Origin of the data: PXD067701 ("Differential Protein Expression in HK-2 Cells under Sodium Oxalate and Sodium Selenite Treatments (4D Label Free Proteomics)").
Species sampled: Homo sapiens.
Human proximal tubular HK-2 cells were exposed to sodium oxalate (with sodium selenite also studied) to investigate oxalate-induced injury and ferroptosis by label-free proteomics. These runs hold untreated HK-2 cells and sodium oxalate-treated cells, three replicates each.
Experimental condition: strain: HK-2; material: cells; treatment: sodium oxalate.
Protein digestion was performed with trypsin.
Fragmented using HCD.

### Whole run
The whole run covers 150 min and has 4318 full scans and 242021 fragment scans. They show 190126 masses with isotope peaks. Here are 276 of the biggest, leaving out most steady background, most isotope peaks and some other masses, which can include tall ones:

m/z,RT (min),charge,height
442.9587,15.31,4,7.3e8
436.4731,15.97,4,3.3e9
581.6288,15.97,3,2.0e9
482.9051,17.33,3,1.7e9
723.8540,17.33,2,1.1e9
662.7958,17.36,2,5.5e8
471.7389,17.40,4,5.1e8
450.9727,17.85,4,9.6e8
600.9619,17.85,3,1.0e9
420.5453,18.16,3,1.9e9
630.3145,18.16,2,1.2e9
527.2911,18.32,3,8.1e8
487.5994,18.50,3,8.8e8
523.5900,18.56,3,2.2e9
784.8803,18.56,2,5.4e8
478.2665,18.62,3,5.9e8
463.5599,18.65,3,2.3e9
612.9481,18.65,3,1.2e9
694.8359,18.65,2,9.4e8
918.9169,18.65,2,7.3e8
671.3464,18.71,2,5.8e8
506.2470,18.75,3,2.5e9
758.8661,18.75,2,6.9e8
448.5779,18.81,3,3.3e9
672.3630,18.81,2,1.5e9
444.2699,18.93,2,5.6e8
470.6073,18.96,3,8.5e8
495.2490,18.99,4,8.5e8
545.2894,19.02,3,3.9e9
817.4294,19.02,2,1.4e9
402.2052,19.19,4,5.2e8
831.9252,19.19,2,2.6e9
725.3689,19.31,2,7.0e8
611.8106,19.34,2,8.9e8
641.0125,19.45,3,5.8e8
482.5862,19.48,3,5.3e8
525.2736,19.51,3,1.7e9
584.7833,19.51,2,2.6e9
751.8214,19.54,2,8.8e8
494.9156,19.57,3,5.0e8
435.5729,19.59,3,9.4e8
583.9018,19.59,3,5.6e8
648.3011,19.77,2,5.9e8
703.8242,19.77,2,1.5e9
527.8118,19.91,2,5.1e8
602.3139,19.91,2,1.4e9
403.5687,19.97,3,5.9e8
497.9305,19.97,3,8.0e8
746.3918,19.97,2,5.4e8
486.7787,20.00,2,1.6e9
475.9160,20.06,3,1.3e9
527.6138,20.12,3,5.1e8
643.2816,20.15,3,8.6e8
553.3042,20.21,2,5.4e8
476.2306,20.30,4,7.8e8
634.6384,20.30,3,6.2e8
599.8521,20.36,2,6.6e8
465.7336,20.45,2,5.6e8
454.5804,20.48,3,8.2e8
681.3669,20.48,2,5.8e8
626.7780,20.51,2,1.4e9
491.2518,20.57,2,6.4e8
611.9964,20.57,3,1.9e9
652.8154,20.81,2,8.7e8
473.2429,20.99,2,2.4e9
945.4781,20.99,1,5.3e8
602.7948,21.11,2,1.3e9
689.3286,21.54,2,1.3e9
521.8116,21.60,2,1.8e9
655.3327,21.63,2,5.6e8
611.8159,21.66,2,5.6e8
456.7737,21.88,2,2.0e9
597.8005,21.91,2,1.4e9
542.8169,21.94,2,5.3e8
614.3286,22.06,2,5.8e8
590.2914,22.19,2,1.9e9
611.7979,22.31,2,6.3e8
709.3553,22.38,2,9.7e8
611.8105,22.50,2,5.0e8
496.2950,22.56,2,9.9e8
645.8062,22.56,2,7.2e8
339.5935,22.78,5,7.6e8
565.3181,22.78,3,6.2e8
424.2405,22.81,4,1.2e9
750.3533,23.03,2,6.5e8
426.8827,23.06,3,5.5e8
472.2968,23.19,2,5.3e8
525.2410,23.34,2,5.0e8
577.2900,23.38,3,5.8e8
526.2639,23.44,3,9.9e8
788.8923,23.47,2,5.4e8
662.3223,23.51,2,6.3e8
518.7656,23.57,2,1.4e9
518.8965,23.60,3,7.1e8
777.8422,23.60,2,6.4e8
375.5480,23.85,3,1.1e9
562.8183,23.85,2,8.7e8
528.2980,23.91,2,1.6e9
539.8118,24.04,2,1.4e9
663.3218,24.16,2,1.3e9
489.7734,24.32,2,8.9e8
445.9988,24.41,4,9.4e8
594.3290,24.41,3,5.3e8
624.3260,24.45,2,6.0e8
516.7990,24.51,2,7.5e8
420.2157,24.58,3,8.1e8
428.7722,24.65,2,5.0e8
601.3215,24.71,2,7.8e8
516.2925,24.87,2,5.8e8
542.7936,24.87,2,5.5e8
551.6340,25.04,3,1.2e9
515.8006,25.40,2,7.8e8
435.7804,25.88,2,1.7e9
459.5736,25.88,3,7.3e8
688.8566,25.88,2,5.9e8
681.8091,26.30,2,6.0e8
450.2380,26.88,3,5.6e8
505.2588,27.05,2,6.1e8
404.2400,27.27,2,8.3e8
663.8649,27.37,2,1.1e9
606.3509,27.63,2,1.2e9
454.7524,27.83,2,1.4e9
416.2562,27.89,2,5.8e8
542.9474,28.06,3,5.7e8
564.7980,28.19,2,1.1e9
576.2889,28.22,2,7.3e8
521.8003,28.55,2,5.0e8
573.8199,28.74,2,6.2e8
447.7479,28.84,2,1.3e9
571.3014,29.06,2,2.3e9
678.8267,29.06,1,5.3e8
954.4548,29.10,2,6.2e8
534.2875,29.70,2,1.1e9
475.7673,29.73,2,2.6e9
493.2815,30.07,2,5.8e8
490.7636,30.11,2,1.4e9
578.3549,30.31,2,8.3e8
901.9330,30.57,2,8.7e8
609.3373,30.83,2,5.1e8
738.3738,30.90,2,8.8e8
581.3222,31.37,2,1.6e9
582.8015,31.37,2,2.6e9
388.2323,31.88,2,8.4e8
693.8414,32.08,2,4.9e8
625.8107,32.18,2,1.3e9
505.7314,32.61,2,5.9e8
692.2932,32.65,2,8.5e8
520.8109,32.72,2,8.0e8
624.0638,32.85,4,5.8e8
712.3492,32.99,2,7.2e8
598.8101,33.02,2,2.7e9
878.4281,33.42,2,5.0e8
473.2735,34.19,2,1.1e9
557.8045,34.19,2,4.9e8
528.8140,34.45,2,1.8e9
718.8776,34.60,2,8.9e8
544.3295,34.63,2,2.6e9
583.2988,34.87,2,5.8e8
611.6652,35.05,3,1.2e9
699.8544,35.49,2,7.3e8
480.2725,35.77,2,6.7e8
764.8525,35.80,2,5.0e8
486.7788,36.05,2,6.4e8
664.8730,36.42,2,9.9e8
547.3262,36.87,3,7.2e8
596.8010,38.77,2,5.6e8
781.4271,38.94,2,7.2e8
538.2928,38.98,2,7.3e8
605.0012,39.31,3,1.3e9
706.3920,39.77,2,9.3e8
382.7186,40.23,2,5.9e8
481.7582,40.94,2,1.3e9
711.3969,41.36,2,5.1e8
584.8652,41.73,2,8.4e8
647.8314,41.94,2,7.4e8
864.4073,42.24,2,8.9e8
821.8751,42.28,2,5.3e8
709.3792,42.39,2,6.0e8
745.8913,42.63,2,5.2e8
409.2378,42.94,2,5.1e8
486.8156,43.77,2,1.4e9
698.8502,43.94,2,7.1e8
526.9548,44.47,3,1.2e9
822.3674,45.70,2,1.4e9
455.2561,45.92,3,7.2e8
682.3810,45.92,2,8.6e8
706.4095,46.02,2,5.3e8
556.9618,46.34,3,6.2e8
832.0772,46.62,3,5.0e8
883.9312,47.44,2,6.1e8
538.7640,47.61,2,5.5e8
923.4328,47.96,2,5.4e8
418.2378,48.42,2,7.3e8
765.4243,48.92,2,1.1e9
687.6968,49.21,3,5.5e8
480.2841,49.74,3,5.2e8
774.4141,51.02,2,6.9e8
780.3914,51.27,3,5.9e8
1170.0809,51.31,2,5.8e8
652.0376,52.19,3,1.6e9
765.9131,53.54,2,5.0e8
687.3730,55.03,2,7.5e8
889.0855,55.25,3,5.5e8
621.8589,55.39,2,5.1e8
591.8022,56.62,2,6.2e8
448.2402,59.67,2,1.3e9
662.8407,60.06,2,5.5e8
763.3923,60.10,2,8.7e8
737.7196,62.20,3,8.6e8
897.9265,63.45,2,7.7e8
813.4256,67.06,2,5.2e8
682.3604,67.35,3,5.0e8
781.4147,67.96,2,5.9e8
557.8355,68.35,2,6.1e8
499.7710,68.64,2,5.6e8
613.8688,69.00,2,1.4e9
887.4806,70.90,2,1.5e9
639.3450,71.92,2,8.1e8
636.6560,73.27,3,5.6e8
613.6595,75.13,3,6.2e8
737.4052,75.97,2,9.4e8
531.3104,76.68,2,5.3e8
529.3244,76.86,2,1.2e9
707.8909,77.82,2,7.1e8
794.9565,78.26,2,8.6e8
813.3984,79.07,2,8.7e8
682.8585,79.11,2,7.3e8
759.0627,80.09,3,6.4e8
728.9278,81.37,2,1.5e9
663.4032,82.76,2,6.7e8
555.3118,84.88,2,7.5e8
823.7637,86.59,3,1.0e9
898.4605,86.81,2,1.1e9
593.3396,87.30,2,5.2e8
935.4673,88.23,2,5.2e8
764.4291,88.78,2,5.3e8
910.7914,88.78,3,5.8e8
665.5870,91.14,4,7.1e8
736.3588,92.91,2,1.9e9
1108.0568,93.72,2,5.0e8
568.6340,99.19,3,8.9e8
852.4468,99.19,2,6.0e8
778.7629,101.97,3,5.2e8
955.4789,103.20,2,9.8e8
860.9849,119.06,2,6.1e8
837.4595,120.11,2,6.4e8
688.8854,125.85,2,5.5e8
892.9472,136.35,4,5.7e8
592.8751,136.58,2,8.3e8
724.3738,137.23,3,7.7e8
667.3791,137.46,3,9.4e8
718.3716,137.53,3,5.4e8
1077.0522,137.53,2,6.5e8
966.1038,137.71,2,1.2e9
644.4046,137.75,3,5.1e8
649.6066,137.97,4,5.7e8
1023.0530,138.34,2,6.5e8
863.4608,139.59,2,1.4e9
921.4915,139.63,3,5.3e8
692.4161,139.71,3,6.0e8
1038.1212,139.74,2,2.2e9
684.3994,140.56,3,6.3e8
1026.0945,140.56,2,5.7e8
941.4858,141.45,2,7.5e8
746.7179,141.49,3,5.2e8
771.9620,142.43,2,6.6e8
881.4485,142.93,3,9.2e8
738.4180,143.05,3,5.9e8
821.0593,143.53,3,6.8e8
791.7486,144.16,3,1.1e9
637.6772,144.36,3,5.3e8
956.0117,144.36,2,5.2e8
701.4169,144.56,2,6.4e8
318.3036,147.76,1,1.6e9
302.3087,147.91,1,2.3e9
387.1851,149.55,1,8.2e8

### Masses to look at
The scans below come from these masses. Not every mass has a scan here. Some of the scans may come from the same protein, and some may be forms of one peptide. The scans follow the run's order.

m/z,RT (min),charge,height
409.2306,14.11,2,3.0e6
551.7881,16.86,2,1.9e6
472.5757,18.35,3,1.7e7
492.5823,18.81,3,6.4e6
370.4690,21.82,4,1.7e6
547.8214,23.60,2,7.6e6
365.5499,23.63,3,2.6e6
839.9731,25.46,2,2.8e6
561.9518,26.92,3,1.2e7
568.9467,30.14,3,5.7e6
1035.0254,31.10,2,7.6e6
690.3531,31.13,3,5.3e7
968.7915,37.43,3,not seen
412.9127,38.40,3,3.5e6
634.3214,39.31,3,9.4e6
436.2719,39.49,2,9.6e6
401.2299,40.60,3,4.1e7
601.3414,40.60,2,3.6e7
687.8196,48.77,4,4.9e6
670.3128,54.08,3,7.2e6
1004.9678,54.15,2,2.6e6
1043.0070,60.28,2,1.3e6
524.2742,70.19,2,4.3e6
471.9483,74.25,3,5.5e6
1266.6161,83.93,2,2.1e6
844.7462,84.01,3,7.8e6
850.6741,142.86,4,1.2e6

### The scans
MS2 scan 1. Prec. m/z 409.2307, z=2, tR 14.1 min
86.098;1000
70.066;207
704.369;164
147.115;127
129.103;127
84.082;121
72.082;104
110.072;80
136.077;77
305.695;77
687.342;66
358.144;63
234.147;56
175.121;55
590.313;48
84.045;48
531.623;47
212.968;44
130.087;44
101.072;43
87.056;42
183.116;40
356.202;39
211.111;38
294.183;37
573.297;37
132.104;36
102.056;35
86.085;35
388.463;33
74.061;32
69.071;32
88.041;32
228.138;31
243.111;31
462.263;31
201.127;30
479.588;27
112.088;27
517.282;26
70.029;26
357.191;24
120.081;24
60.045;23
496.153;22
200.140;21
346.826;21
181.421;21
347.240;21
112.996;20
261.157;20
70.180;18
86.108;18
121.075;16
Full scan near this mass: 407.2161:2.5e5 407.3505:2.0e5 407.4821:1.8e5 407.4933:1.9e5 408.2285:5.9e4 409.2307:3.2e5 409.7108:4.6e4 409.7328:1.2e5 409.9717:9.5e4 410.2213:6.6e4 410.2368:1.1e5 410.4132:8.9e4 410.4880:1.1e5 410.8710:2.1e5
Suggested sequence: LNQVESK, leaning, 80% or NLQDSIK, doubtful, 15%
The fragments do not clearly separate these candidates.
Fragment ions, assuming the first: imm S = 60.05; imm V = 72.08; imm E-H2O = 84.05; imm K-NH3 = 84.08; imm L/I = 86.10; imm N = 87.06; imm Q = 101.07; imm E = 102.06; y1-H2O+ = 129.10; y1-NH3+ = 130.09; y1+ = 147.12; a2+ = 200.14; b2-NH3+ = 211.11; b2+ = 228.14; y2+ = 234.15; NQ internal = 243.11; b3+ = 356.20; y4+ = 462.26; y5-NH3+ = 573.30; y6-NH3+ = 687.34; y6+ = 704.37

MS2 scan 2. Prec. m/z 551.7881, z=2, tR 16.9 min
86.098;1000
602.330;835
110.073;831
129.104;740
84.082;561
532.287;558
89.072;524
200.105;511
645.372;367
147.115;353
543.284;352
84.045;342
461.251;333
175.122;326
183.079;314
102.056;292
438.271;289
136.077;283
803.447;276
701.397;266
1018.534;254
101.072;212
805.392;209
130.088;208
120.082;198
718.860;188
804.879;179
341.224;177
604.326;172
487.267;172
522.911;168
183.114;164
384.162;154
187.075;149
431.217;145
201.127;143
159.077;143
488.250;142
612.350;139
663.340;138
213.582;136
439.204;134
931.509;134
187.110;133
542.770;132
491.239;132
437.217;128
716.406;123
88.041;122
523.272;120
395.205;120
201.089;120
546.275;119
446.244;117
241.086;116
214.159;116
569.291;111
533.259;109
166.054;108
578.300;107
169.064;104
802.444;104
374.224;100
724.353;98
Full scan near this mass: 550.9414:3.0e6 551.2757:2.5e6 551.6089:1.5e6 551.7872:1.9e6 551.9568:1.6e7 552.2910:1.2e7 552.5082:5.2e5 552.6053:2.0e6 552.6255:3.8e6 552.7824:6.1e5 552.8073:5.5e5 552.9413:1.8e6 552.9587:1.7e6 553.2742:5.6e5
Suggested sequence: EGNTVGVEAAR, confident, 99%
Fragment ions: imm E-H2O = 84.05; a1+ = 102.06; a2+ = 159.08; b2-H2O+ = 169.06; y1+ = 175.12; b2+ = 187.08; b4-H2O+ = 384.16; y4+ = 446.24; y10++ = 487.27; p-H2O++ = 542.77; y6+ = 602.33; y7+ = 701.40; y8+ = 802.44

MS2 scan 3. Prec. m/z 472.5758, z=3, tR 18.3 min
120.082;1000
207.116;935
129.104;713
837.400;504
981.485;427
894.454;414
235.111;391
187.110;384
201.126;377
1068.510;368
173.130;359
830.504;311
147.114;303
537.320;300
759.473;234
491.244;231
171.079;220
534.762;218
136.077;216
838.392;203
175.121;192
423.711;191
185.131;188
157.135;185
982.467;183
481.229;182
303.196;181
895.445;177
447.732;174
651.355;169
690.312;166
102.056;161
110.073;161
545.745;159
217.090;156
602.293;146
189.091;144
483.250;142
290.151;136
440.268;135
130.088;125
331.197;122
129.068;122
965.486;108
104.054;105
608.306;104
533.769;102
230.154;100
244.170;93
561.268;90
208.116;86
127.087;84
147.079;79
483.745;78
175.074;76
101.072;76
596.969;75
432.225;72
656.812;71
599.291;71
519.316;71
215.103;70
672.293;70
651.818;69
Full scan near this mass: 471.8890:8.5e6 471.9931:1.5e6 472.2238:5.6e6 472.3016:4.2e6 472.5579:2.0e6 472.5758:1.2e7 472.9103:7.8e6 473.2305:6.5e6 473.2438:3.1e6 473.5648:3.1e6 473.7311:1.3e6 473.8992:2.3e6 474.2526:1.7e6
Suggested sequence: ISFSSGGENPHGVK, confident, 99%
Fragment ions: imm E = 102.06; imm H = 110.07; imm F = 120.08; y1-H2O+ = 129.10; y1-NH3+ = 130.09; y1+ = 147.11; a2+ = 173.13; b2+ = 201.13; y4+ = 440.27; y9++ = 447.73; y10++ = 491.24; y11++ = 534.76; y5+ = 537.32; b6-H2O+ = 561.27; y12-H2O++ = 599.29; y12++ = 608.31; y6+ = 651.36; y13++ = 651.82; y9+ = 894.45; y10+ = 981.49; y11+ = 1068.51

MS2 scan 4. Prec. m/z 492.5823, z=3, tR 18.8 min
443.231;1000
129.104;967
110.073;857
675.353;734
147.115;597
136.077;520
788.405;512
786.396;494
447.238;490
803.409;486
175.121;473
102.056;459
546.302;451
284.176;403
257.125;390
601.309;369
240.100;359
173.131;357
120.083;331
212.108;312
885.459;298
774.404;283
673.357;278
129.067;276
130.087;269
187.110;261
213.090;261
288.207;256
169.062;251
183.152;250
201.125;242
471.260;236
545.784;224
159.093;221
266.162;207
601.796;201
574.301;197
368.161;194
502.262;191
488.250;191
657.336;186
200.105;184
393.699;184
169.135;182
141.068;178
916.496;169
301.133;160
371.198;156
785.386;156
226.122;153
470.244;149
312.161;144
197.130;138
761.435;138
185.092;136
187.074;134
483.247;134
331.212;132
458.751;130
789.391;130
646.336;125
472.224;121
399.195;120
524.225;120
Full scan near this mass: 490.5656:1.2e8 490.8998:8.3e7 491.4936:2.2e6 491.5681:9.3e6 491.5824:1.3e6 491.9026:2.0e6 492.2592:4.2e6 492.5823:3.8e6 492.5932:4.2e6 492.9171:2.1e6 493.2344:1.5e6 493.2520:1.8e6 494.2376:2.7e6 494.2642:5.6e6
Suggested sequence: EGAQSSLQEVYHK, confident, 99%
Fragment ions: a1+ = 102.06; imm H = 110.07; y1-H2O+ = 129.10; y1-NH3+ = 130.09; imm Y = 136.08; y1+ = 147.12; b2-H2O+ = 169.06; b2+ = 187.07; b3-H2O+ = 240.10; GAQ internal = 257.13; y2-H2O+ = 266.16; y2+ = 284.18; b4-H2O+ = 368.16; y6-NH3++ = 393.70; y3+ = 447.24; y7++ = 458.75; y8++ = 502.26; y9++ = 545.78; y4+ = 546.30; y10-NH3++ = 601.31; y5-H2O+ = 657.34; y5+ = 675.35; y6-H2O+ = 785.39; y6-NH3+ = 786.40; y6+ = 803.41; y7+ = 916.50

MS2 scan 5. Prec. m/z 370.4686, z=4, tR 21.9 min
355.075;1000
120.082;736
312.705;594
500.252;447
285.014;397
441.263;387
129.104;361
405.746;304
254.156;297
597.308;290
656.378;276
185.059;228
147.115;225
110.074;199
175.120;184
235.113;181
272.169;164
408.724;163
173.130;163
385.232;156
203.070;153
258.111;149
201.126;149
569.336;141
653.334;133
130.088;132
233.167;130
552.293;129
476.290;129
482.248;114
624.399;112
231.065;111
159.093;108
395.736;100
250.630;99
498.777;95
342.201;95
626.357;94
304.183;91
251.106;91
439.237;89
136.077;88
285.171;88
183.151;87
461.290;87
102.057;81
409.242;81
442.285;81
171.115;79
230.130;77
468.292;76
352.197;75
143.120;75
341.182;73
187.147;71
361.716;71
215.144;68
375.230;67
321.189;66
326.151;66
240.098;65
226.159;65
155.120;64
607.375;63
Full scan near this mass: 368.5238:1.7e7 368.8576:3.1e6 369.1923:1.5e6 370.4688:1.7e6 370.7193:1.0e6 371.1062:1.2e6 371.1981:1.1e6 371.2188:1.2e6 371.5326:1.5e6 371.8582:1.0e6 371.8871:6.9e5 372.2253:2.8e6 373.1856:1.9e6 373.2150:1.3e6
Suggested sequence: LRDDPIISTHLAK, confident, 99%
Fragment ions: imm H = 110.07; y1-H2O+ = 129.10; y1-NH3+ = 130.09; y1+ = 147.12; y2-NH3+ = 201.13; b4++ = 250.63; y5++ = 285.17; STH internal = 326.15; y7++ = 385.23; ISTH internal = 439.24; y4+ = 468.29; b4-H2O+ = 482.25; b4+ = 500.25; y5+ = 569.34; b5+ = 597.31; y6+ = 656.38

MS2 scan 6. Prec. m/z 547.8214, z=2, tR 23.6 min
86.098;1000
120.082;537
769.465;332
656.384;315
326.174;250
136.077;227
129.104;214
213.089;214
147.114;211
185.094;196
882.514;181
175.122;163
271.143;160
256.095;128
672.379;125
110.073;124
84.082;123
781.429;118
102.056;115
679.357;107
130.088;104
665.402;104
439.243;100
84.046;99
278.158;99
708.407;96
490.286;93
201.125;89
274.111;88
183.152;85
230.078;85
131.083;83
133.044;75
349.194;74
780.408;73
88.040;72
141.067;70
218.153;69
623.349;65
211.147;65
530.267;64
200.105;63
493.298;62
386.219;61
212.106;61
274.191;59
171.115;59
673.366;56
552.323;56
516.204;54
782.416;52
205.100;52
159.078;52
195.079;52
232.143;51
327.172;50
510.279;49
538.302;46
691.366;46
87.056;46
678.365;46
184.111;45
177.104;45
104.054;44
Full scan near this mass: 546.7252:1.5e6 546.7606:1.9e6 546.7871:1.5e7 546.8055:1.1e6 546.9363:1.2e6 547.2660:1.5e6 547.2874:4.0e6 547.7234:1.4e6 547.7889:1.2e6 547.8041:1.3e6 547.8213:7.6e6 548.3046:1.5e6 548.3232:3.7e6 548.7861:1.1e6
Compared with scan 5, the neutral mass is about 384.22 Da lighter. The peaks in common include scan 5's y1+ and y6+. Moved by the same mass: that scan's b5+ to 213.09 (b2+ here).
Suggested sequence: DPIISTHLAK, confident, 98%
Fragment ions: imm K-NH3 = 84.08; imm L/I = 86.10; a1+ = 88.04; imm H = 110.07; y1-H2O+ = 129.10; y1-NH3+ = 130.09; y1+ = 147.11; PI-CO internal = 183.15; a2+ = 185.09; b2-H2O+ = 195.08; y2-NH3+ = 201.13; PI internal = 211.15; b2+ = 213.09; y2+ = 218.15; b3+ = 326.17; b8++ = 439.24; y5-NH3+ = 552.32; y6+ = 656.38; y7+ = 769.47

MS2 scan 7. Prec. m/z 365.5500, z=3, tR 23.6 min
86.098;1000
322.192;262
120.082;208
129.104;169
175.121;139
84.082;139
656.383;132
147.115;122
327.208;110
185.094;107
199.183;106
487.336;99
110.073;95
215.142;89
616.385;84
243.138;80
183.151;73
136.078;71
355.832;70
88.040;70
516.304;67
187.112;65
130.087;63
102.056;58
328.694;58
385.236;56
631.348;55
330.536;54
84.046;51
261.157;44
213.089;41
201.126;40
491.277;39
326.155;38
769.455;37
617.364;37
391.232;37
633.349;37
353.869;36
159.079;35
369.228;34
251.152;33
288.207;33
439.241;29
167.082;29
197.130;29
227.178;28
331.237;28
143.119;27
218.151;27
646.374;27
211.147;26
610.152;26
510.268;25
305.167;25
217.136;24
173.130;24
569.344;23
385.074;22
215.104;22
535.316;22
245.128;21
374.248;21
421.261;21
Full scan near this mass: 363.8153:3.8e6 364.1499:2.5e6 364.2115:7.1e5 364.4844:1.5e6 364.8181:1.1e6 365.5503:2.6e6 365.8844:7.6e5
The same neutral mass as scan 6, in a different charge state and at about the same time. The peaks in common include scan 6's b2+, b8++, y1+, y2+, y6+ and y7+.
Suggested sequence: DPIISTHLAK, confident, 99%
Fragment ions: imm K-NH3 = 84.08; imm L/I = 86.10; a1+ = 88.04; imm H = 110.07; y1-H2O+ = 129.10; y1-NH3+ = 130.09; y1+ = 147.12; PI-CO internal = 183.15; a2+ = 185.09; II-CO internal = 199.18; y2-NH3+ = 201.13; PI internal = 211.15; b2+ = 213.09; y2+ = 218.15; II internal = 227.18; HL internal = 251.15; HLA internal = 322.19; y9+++ = 327.21; y6++ = 328.69; y3+ = 331.24; y7++ = 385.24; b8++ = 439.24; y5+ = 569.34; y6+ = 656.38; y7+ = 769.46

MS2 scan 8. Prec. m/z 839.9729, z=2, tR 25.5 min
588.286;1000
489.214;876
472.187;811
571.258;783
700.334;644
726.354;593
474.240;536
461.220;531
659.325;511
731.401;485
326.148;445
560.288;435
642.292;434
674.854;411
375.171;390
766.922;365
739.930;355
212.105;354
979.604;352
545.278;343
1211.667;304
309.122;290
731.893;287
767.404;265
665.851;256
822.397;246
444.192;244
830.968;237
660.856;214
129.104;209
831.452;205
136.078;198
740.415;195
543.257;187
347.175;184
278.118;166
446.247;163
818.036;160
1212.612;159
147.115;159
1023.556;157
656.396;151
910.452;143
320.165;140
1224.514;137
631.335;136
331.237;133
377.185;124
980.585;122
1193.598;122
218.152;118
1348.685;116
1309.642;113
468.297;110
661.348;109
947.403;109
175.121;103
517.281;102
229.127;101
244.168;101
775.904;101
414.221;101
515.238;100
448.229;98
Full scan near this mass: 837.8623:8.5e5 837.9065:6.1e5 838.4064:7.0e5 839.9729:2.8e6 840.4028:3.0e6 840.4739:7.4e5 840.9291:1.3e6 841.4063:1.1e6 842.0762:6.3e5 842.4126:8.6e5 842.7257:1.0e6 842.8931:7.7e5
Relative to scan 5, this peptide measures about 200.09 Da heavier. Recurring here: that scan's y1+ and y4+. Moved by the same mass: that scan's b4+ to 700.33 (b6+ here).
Suggested sequence: AELRDDPIISTHLAK, confident, 99%
Fragment ions: y1-H2O+ = 129.10; y1+ = 147.12; y2+ = 218.15; STH internal = 326.15; y3+ = 331.24; y4+ = 468.30; b12-H2O++ = 665.85; b12++ = 674.85; b6+ = 700.33; b13++ = 731.40; y13++ = 739.93; b14++ = 766.92; p-H2O++ = 830.97; p-NH3++ = 831.45; y9+ = 979.60; b9+ = 1023.56; b12+ = 1348.69

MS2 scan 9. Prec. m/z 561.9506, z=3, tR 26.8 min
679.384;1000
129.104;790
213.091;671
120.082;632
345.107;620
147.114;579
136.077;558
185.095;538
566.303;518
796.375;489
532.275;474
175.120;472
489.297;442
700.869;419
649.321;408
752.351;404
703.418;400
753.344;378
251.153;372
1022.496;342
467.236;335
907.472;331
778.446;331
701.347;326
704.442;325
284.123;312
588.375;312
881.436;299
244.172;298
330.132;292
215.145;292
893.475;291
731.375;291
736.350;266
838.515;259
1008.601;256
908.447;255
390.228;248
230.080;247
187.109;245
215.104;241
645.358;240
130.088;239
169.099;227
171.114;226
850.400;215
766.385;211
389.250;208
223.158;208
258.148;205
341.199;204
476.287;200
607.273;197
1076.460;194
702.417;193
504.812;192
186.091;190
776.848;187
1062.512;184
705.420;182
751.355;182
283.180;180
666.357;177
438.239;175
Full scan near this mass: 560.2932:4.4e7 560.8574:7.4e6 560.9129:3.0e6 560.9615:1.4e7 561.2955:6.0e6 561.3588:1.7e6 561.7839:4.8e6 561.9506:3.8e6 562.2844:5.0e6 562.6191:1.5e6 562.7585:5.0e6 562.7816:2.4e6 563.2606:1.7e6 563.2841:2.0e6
Suggested sequence: DPAPLQHQMDIYQK, fairly confident, 85%
Fragment ions: y1-H2O+ = 129.10; y1-NH3+ = 130.09; imm Y = 136.08; y1+ = 147.11; a2+ = 185.10; b2+ = 213.09; y2-NH3+ = 258.15; b3+ = 284.12; y3+ = 438.24; y5-NH3+ = 649.32; y5+ = 666.36; y11++ = 700.87; y8+ = 1062.51

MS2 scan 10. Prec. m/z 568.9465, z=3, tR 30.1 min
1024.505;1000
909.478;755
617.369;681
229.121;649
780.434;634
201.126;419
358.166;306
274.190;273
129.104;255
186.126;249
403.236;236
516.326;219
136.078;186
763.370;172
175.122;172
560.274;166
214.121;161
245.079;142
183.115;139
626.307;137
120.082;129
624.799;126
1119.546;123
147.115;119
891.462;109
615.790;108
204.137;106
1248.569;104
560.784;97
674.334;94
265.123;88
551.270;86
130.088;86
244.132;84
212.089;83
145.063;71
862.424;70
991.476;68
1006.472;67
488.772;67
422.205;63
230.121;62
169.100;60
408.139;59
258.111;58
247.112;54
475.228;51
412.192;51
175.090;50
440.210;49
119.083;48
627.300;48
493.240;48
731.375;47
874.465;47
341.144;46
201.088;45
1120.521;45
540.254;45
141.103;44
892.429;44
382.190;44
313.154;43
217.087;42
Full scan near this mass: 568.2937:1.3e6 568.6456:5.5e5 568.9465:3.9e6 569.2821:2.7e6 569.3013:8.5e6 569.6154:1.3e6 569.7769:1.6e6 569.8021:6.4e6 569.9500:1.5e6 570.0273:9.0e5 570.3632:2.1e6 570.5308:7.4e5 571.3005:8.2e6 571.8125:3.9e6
Suggested sequence: SGVNVEGAEVHGFSMGK, confident, 99%
Fragment ions: imm F = 120.08; y1-H2O+ = 129.10; y1-NH3+ = 130.09; b2+ = 145.06; y1+ = 147.12; y2-H2O+ = 186.13; y2+ = 204.14; b3+ = 244.13; EGA internal = 258.11; b4-NH3+ = 341.14; b4+ = 358.17; y7++ = 382.19; y4+ = 422.21; b5-NH3+ = 440.21; b11++ = 540.25; y5-H2O+ = 551.27; y11++ = 560.27; y12-H2O++ = 615.79; y12++ = 624.80; y6+ = 626.31; y13++ = 674.33; y7+ = 763.37; y8+ = 862.42; y9+ = 991.48; y11+ = 1119.55; y12+ = 1248.57

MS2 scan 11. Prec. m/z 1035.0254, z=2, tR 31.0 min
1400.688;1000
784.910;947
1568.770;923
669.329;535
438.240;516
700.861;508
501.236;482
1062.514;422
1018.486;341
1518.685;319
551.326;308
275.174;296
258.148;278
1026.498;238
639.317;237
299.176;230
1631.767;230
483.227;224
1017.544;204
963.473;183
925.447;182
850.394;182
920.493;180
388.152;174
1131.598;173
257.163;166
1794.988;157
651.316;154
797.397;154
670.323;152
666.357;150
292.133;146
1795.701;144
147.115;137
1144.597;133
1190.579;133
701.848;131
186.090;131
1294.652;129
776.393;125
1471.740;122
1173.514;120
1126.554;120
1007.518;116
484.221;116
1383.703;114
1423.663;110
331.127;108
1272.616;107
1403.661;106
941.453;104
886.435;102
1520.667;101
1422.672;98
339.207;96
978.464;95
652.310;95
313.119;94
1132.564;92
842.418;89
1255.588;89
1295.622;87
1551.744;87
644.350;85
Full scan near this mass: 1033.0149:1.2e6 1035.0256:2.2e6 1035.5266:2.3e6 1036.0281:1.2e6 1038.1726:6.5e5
Relative to scan 9, the neutral mass is about 385.21 Da heavier. Recurring here: that scan's y1+, y3+, y5+, y8+ and y11++. Shifted by that mass: scan 9's b3+ to 669.33 (b7+ here).
Suggested sequence: LGQSDPAPLQHQMDIYQK, confident, 99%
Fragment ions: y1+ = 147.12; GQ internal = 186.09; y2-H2O+ = 257.16; y2-NH3+ = 258.15; y2+ = 275.17; YQ internal = 292.13; b3+ = 299.18; QSD-H2O internal = 313.12; QSD internal = 331.13; PLQ internal = 339.21; GQSD internal = 388.15; y3+ = 438.24; b5-H2O+ = 483.23; b5+ = 501.24; y4+ = 551.33; b7-H2O+ = 651.32; b7-NH3+ = 652.31; y5+ = 666.36; b7+ = 669.33; y11++ = 700.86; y13-NH3++ = 776.39; y13++ = 784.91; y6+ = 797.40; y14++ = 842.42; y7+ = 925.45; y16-NH3++ = 941.45; y17++ = 978.46; b10+ = 1007.52; p-NH3++ = 1026.50; y8+ = 1062.51; b11-H2O+ = 1126.55; b11+ = 1144.60; y9+ = 1190.58; b12-NH3+ = 1255.59; b12+ = 1272.62; y11-NH3+ = 1383.70; y11+ = 1400.69; b13+ = 1403.66; y12+ = 1471.74; b14+ = 1518.69; y13-NH3+ = 1551.74; y13+ = 1568.77; b15+ = 1631.77

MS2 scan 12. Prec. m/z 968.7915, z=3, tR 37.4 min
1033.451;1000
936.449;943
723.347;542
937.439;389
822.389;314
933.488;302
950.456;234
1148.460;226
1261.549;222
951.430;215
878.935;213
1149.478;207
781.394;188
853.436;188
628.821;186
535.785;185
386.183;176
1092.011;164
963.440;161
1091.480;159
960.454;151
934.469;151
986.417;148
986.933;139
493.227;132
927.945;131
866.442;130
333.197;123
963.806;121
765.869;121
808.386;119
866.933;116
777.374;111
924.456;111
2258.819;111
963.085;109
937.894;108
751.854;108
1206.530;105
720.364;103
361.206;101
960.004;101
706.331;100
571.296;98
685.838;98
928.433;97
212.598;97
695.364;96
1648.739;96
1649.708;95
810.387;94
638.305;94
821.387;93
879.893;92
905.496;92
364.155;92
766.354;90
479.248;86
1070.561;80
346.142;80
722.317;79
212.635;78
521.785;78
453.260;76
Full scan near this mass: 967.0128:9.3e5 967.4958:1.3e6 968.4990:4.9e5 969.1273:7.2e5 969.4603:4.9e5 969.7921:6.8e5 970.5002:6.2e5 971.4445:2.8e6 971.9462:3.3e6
Suggested sequence: RNDLSHPIHADNC(cam)LLDPEANEC(cam)WK, confident, 99%
Fragment ions: y2+ = 333.20; b3+ = 386.18; y3+ = 493.23; b9++ = 535.79; b10++ = 571.30; b11++ = 628.82; b12++ = 685.84; a6+ = 695.36; b6-NH3+ = 706.33; b6+ = 723.35; b14++ = 822.39; b15++ = 878.94; a8+ = 905.50; b16-NH3++ = 927.95; b8+ = 933.49; b16++ = 936.45; p-NH3+++ = 963.09; y16++ = 986.42; y8+ = 1033.45; b9+ = 1070.56; y18++ = 1091.48; y9+ = 1148.46; b21++ = 1206.53; y10+ = 1261.55; y13+ = 1648.74

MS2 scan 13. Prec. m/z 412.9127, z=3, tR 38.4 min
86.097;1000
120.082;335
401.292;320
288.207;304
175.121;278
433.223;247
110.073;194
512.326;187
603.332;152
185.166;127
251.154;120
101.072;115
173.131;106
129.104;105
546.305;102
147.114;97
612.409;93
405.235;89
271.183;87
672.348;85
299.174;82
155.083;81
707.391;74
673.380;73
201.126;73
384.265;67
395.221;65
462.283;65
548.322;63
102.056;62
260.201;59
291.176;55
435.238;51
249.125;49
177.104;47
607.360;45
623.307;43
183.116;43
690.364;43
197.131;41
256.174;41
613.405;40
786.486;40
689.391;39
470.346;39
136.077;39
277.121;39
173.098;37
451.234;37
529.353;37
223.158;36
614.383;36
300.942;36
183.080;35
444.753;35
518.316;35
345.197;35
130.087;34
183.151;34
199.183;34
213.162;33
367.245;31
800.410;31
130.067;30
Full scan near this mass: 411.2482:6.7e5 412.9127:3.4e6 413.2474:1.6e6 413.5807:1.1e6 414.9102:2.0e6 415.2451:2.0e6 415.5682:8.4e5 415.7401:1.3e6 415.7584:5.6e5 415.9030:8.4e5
Suggested sequence: EALHLGSQLLR, confident, 99%
Fragment ions: imm L/I = 86.10; imm Q = 101.07; a1+ = 102.06; imm H = 110.07; y1+ = 175.12; b2-H2O+ = 183.08; LH-CO internal = 223.16; LH internal = 251.15; y2-NH3+ = 271.18; y2+ = 288.21; y3-NH3+ = 384.27; y3+ = 401.29; b4-H2O+ = 433.22; b4+ = 451.23; y8++ = 462.28; y4-NH3+ = 512.33; y4+ = 529.35; b5-H2O+ = 546.31; b6-H2O+ = 603.33; b7-H2O+ = 690.36; y7+ = 786.49

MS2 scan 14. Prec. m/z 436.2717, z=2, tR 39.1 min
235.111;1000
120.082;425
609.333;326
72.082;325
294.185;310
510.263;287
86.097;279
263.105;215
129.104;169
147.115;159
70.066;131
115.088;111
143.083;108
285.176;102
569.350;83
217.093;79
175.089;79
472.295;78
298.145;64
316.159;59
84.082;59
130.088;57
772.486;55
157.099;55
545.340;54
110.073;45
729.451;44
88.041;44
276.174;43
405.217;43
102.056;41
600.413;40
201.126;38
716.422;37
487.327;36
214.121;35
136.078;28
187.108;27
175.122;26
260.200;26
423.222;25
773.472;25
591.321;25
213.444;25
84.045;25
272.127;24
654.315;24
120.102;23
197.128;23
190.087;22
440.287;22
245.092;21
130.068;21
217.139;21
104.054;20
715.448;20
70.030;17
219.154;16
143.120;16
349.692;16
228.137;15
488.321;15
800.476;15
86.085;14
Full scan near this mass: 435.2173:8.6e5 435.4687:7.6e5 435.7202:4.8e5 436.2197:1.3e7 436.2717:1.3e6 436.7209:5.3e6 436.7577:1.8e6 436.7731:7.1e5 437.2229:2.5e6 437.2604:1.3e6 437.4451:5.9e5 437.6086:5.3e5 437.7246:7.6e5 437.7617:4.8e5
Suggested sequence: AAELGGLLK, fairly confident, 90%
Fragment ions: imm E-H2O = 84.05; imm K-NH3 = 84.08; imm L/I = 86.10; imm E = 102.06; a2+ = 115.09; y1-H2O+ = 129.10; y1-NH3+ = 130.09; b2+ = 143.08; y1+ = 147.12; y2+ = 260.20; b3+ = 272.13; y5+ = 487.33; y6+ = 600.41; y7+ = 729.45

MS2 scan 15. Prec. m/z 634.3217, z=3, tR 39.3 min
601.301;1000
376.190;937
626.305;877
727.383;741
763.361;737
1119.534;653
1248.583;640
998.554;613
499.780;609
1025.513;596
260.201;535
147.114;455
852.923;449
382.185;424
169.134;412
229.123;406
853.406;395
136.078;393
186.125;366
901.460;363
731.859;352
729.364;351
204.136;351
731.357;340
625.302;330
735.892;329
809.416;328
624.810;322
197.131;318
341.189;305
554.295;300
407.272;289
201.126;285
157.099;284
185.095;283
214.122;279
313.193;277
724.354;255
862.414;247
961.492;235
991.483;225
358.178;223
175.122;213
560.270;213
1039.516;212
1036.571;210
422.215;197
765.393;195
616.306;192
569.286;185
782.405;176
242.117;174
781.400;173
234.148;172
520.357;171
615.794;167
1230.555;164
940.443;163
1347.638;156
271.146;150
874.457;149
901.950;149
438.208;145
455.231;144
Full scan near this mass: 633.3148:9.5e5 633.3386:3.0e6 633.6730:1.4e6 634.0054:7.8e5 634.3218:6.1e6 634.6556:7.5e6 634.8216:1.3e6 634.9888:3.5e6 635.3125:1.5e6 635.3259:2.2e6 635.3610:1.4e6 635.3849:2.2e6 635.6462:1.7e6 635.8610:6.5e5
Relative to scan 10, the neutral mass is about 196.13 Da heavier. Shared peaks include scan 10's y6+, y7+, y7++, y8+, y9+, y11+, y11++ and y12+. Shifted by that mass: that scan's b2+ to 341.19 (b4+ here), b4+ to 554.30 (b6+ here).
Suggested sequence: VPSGVNVEGAEVHGFSMGK, confident, 99%
Fragment ions: y1+ = 147.11; a2+ = 169.13; y2-H2O+ = 186.13; b2+ = 197.13; y2+ = 204.14; PSG internal = 242.12; b4+ = 341.19; SGVN internal = 358.18; y7++ = 382.19; y4+ = 422.22; PSGVN internal = 455.23; b6+ = 554.30; y11++ = 560.27; y5+ = 569.29; y12-H2O++ = 615.79; y6+ = 626.31; y14++ = 731.36; b15-NH3++ = 731.86; y7+ = 763.36; b8-NH3+ = 765.39; b8+ = 782.41; y17++ = 852.92; y8+ = 862.41; y9+ = 991.48; b11+ = 1039.52; y11+ = 1119.53; y12-H2O+ = 1230.56; y12+ = 1248.58; y13+ = 1347.64

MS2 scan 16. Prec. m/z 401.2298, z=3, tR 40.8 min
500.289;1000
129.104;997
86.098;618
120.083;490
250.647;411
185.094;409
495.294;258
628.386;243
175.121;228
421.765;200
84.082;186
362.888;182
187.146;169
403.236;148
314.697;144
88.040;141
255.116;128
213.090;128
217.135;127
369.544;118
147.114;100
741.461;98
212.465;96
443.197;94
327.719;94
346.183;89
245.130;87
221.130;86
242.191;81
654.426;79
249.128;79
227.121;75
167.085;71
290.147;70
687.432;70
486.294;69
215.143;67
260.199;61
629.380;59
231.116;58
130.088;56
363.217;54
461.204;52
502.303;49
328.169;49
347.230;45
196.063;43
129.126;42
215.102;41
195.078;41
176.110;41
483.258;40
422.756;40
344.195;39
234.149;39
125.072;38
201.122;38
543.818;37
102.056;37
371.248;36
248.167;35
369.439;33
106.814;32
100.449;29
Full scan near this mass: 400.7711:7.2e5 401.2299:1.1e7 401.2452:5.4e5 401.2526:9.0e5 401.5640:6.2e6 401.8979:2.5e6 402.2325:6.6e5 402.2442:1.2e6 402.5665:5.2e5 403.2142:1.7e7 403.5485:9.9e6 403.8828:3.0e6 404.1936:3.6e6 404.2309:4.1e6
Suggested sequence: DPFTIKPLDR, confident, 99%
Fragment ions: imm K-NH3 = 84.08; imm L/I = 86.10; a1+ = 88.04; imm F = 120.08; y1+ = 175.12; a2+ = 185.09; TI-CO internal = 187.15; b2-H2O+ = 195.08; b2+ = 213.09; TI internal = 215.14; PF-CO internal = 217.14; FT-CO internal = 221.13; FT-H2O internal = 231.12; IK internal = 242.19; PF internal = 245.13; FT internal = 249.13; y4++ = 250.65; y2+ = 290.15; y5++ = 314.70; PFT-H2O internal = 328.17; PFT internal = 346.18; y9+++ = 362.89; y3+ = 403.24; y7++ = 421.77; b4-H2O+ = 443.20; b4+ = 461.20; y4-NH3+ = 483.26; y8-H2O++ = 486.29; y8++ = 495.29; y4+ = 500.29; y9++ = 543.82; y5+ = 628.39; y6+ = 741.46

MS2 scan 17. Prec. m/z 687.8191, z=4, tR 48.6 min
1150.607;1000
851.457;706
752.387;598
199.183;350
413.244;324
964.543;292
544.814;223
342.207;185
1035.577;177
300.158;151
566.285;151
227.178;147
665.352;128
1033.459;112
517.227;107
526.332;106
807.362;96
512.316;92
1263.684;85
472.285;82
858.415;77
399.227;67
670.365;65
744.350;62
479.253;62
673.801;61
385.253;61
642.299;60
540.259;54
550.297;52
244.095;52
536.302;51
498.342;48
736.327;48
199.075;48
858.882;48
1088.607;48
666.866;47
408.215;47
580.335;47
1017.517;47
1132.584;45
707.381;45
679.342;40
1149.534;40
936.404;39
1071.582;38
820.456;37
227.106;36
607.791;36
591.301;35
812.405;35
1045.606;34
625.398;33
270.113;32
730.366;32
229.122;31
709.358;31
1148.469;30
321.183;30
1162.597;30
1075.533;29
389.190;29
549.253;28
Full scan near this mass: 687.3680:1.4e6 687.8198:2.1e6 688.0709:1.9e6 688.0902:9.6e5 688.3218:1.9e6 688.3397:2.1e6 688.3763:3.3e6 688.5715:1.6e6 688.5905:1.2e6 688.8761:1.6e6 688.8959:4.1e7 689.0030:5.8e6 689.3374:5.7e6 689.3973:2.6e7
Compared with scan 12, the neutral mass is about 156.11 Da lighter. The peaks in common include that scan's y8+. Shifted by that mass, divided by the ion's charge: scan 12's b12++ to 607.79 (b11++ here), b14++ to 744.35 (b13++ here), b16++ to 858.42 (b15++ here).
Suggested sequence: NDLSHPIHADNC(cam)LLDPEANEC(cam)WK, tentative, 60%
Fragment ions: y8++ = 517.23; b5-H2O+ = 549.25; b11++ = 607.79; y5+ = 736.33; b13++ = 744.35; y6+ = 807.36; b15++ = 858.42; y7+ = 936.40; y8+ = 1033.46

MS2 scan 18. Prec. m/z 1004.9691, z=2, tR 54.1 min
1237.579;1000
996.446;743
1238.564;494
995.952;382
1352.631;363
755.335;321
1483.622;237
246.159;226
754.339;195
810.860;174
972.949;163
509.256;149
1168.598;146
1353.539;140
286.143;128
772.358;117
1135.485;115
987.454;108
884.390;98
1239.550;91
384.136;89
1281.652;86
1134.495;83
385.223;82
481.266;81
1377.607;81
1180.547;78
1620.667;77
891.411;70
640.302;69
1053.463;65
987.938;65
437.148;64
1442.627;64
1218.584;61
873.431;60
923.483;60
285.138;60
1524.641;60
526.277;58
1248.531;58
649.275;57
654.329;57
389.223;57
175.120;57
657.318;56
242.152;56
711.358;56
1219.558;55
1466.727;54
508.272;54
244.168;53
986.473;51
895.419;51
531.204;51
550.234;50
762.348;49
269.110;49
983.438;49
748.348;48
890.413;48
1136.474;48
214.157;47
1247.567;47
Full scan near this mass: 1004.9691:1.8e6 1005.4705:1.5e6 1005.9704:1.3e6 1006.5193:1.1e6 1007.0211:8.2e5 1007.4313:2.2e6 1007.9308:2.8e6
Suggested sequence: QLFHMDPSGTFVQC(cam)DAR, confident, 99%
Fragment ions: y1+ = 175.12; a2+ = 214.16; b2+ = 242.15; y2+ = 246.16; HM internal = 269.11; FH internal = 285.14; HMD internal = 384.14; b3+ = 389.22; b4-H2O+ = 508.27; b4-NH3+ = 509.26; b4+ = 526.28; FHMD internal = 531.20; b5-NH3+ = 640.30; y5+ = 649.28; b5+ = 657.32; y6+ = 748.35; b6-H2O+ = 754.34; b6-NH3+ = 755.34; b6+ = 772.36; y14++ = 810.86; y15++ = 884.39; y7+ = 895.42; p-H2O++ = 995.95; y8+ = 996.45; y9+ = 1053.46; y11-H2O+ = 1219.56; y11+ = 1237.58; y13+ = 1483.62; y14+ = 1620.67

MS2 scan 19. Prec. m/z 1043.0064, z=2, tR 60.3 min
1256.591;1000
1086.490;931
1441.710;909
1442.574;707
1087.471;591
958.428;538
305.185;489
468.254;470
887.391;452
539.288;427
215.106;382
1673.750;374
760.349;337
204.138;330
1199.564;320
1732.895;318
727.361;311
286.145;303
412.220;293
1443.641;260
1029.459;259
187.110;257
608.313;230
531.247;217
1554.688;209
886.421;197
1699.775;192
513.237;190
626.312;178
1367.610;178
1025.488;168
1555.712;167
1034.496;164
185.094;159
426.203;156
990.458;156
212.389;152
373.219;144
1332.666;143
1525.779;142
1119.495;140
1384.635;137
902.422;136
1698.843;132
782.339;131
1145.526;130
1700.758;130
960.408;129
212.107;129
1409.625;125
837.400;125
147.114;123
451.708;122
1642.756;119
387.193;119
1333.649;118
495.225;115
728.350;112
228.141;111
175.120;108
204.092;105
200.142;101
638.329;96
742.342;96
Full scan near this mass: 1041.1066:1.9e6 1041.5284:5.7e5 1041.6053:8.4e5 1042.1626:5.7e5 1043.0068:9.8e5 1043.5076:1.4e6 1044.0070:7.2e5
Suggested sequence: DVATGSLGQGLGAAC(cam)GMAYTGK, confident, 99%
Fragment ions: y1+ = 147.11; a2+ = 187.11; y2+ = 204.14; b2+ = 215.11; b3+ = 286.15; y3+ = 305.19; b4+ = 387.19; b5-H2O+ = 426.20; y4+ = 468.25; b6-H2O+ = 513.24; b6+ = 531.25; y5+ = 539.29; b7-H2O+ = 626.31; y7+ = 727.36; b10+ = 886.42; y8+ = 887.39; y9+ = 958.43; y10+ = 1029.46; p-NH3++ = 1034.50; y11+ = 1086.49; y12+ = 1199.56; y13+ = 1256.59; y14-NH3+ = 1367.61; y14+ = 1384.64; y18+ = 1698.84

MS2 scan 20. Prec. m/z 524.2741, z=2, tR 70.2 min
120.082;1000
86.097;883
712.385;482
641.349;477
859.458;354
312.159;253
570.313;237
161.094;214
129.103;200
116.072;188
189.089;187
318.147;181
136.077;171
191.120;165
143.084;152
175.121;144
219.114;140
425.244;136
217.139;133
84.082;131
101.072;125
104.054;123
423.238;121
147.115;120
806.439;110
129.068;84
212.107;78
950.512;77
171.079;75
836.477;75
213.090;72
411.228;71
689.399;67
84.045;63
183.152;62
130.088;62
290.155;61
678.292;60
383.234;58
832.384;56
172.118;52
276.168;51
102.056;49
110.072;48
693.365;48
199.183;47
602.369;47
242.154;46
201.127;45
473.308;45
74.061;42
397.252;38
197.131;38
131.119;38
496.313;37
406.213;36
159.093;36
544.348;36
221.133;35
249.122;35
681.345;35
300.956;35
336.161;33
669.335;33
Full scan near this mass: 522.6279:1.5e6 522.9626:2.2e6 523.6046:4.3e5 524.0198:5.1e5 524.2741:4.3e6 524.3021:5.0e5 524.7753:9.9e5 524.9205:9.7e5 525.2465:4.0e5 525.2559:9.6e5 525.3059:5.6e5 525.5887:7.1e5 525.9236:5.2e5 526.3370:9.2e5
Suggested sequence: STFAAFFTR, confident, 99%
Fragment ions: imm T = 74.06; imm F = 120.08; AA internal = 143.08; a2+ = 161.09; b2-H2O+ = 171.08; y1+ = 175.12; b2+ = 189.09; FA-CO internal = 191.12; FA internal = 219.11; y2+ = 276.17; FAA internal = 290.16; b3-H2O+ = 318.15; b3+ = 336.16; y3-NH3+ = 406.21; y3+ = 423.24; y4+ = 570.31; y5+ = 641.35; y6+ = 712.39; y7+ = 859.46

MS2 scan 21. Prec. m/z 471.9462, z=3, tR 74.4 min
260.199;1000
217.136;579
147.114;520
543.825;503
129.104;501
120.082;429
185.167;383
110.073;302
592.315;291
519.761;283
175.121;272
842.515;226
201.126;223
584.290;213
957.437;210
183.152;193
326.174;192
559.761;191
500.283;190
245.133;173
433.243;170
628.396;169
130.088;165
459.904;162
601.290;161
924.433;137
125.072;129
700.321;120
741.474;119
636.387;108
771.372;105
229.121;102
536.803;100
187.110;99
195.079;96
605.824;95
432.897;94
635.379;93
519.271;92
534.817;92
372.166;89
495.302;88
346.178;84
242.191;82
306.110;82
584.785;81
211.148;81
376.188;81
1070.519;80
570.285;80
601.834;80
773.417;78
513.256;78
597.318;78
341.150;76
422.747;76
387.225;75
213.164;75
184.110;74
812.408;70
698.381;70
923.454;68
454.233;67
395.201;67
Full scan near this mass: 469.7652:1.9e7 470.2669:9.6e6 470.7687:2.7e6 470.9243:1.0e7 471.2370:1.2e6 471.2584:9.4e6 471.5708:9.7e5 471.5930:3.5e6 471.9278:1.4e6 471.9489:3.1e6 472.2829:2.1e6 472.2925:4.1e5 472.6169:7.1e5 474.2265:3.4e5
Relative to scan 16, the neutral mass is about 212.15 Da heavier. Recurring here: that scan's y1+, y4+, y5+, y6+, y8++ and y9++.
Suggested sequence: VLDPFTIKPLDR, fairly confident, 90%
Fragment ions: imm F = 120.08; y1+ = 175.12; a2+ = 185.17; b2+ = 213.16; LDP internal = 326.17; PFT internal = 346.18; y8++ = 495.30; y4+ = 500.28; y9-H2O++ = 534.82; y9++ = 543.83; y5+ = 628.40; y6+ = 741.47; y7+ = 842.52

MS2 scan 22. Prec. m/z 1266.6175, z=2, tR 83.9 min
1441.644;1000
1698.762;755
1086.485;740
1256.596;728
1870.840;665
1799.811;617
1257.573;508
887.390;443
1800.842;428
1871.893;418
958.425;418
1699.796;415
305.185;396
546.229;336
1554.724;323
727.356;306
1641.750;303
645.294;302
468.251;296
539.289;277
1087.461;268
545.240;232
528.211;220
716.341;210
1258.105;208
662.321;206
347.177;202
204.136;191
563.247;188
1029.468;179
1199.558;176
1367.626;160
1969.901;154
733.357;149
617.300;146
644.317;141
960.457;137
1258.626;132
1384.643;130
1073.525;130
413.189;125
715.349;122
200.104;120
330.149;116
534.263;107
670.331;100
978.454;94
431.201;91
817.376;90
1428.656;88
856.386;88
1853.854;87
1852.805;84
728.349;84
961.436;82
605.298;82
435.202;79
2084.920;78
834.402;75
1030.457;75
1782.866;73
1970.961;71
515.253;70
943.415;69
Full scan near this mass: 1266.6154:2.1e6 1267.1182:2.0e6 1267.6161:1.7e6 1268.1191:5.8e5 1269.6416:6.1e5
Relative to scan 19, this peptide measures about 447.22 Da heavier. Shared peaks include scan 19's y7+, y8+, y9+, y10+, y11+, y12+, y13+ and y14+. Shifted by that mass: that scan's b2+ to 662.32 (b6+ here), b3+ to 733.36 (b7+ here), b4+ to 834.40 (b8+ here), b6+ to 978.45 (b10+ here).
Suggested sequence: QAFTDVATGSLGQGLGAAC(cam)GMAYTGK, confident, 99%
Fragment ions: b2+ = 200.10; y2+ = 204.14; y3+ = 305.19; b3-NH3+ = 330.15; b3+ = 347.18; b4-NH3+ = 431.20; y4+ = 468.25; y5+ = 539.29; b5-H2O+ = 545.24; b5-NH3+ = 546.23; b5+ = 563.25; b6-H2O+ = 644.32; b6-NH3+ = 645.29; b6+ = 662.32; y6+ = 670.33; b7-H2O+ = 715.35; b7-NH3+ = 716.34; y7+ = 727.36; b7+ = 733.36; b8-NH3+ = 817.38; b8+ = 834.40; y8+ = 887.39; y9+ = 958.43; b10-H2O+ = 960.46; b10-NH3+ = 961.44; b10+ = 978.45; y10+ = 1029.47; b11-H2O+ = 1073.53; y11+ = 1086.49; y12+ = 1199.56; y13+ = 1256.60; p-H2O++ = 1257.57; p-NH3++ = 1258.11; b13-H2O+ = 1258.63; y14-NH3+ = 1367.63; y14+ = 1384.64; y15+ = 1441.64; y16+ = 1554.72; y17+ = 1641.75; y18+ = 1698.76; y19-NH3+ = 1782.87; y19+ = 1799.81; y20-NH3+ = 1853.85

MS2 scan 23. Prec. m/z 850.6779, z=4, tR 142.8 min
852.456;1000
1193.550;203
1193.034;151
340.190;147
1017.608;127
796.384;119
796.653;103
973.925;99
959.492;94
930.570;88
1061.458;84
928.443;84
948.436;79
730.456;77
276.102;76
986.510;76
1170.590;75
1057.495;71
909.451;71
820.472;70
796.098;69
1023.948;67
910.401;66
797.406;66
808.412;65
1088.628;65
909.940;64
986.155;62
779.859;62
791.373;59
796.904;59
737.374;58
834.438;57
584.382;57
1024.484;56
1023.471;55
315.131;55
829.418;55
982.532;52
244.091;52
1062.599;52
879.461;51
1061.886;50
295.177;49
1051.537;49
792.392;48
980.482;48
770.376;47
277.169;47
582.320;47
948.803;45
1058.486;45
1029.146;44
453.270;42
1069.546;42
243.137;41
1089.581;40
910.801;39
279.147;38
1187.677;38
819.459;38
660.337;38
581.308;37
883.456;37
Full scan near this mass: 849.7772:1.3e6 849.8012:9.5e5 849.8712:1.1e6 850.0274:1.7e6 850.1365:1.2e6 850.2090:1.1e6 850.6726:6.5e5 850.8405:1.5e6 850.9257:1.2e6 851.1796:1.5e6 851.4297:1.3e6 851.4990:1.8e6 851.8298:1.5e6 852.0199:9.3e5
Suggested sequence: FAPELLESKPEIVEC(cam)VMEQLEHMEENLR, fairly confident, 90%
Fragment ions: y5+ = 660.34; y12++ = 779.86; y6+ = 791.37; y7+ = 928.44; y15++ = 973.93; y16++ = 1023.47; b18++ = 1051.54; y8+ = 1057.50; y19++ = 1193.03

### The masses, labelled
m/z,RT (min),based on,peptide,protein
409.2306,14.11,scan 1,LNQVESK (uncertain),"FAM98B, if the peptide is right"
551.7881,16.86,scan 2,EGNTVGVEAAR,RANGAP1
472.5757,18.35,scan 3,ISFSSGGENPHGVK,P3H2
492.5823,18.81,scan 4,EGAQSSLQEVYHK,PSMA5
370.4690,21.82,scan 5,LRDDPIISTHLAK,PSMD11
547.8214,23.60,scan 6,DPIISTHLAK,PSMD11
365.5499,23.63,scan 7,DPIISTHLAK,PSMD11
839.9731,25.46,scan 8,AELRDDPIISTHLAK,PSMD11
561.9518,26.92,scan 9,DPAPLQHQMDIYQK,TKT
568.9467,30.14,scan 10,SGVNVEGAEVHGFSMGK,P3H2
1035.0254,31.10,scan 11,LGQSDPAPLQHQMDIYQK,TKT
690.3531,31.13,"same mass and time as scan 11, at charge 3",LGQSDPAPLQHQMDIYQK,TKT
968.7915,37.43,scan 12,RNDLSHPIHADNC(cam)LLDPEANEC(cam)WK,P3H2
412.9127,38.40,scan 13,EALHLGSQLLR,PSMD11
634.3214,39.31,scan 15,VPSGVNVEGAEVHGFSMGK,P3H2
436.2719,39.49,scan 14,AAELGGLLK,PSMD11
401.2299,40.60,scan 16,DPFTIKPLDR,TKT
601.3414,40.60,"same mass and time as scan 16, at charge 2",DPFTIKPLDR,TKT
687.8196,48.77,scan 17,NDLSHPIHADNC(cam)LLDPEANEC(cam)WK (uncertain),"P3H2, if the peptide is right"
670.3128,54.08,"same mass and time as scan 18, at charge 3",QLFHMDPSGTFVQC(cam)DAR,PSMA5
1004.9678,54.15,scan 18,QLFHMDPSGTFVQC(cam)DAR,PSMA5
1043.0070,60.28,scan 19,DVATGSLGQGLGAAC(cam)GMAYTGK,TKT
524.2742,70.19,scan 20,STFAAFFTR,TKT
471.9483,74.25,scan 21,VLDPFTIKPLDR,TKT
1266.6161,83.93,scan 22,QAFTDVATGSLGQGLGAAC(cam)GMAYTGK,TKT
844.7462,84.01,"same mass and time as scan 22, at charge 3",QAFTDVATGSLGQGLGAAC(cam)GMAYTGK,TKT
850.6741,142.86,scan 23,FAPELLESKPEIVEC(cam)VMEQLEHMEENLR,GINS4

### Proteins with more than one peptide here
- Scans 3, 10, 12 and 15: 4 peptides of Prolyl 3-hydroxylase 2 (P3H2, Q8IVL5). These scans cover residues 411-429, 572-595 and 642-655 of its 708 residues. Scan 17 may belong here too.
- Scans 4 and 18: 2 peptides of Proteasome subunit alpha type-5 (PSMA5, P28066). These scans cover residues 152-168 and 175-187 of its 241 residues.
- Scans 5, 6, 7, 8, 13 and 14: 5 peptides of 26S proteasome non-ATPase regulatory subunit 11 (PSMD11, O00231). These scans cover residues 63-71, 145-155 and 311-325 of its 422 residues.
- Scans 9, 11, 16, 19, 20, 21 and 22: 7 peptides of Transketolase (TKT, P29401). These scans cover residues 115-140, 187-204, 387-395 and 531-542 of its 623 residues.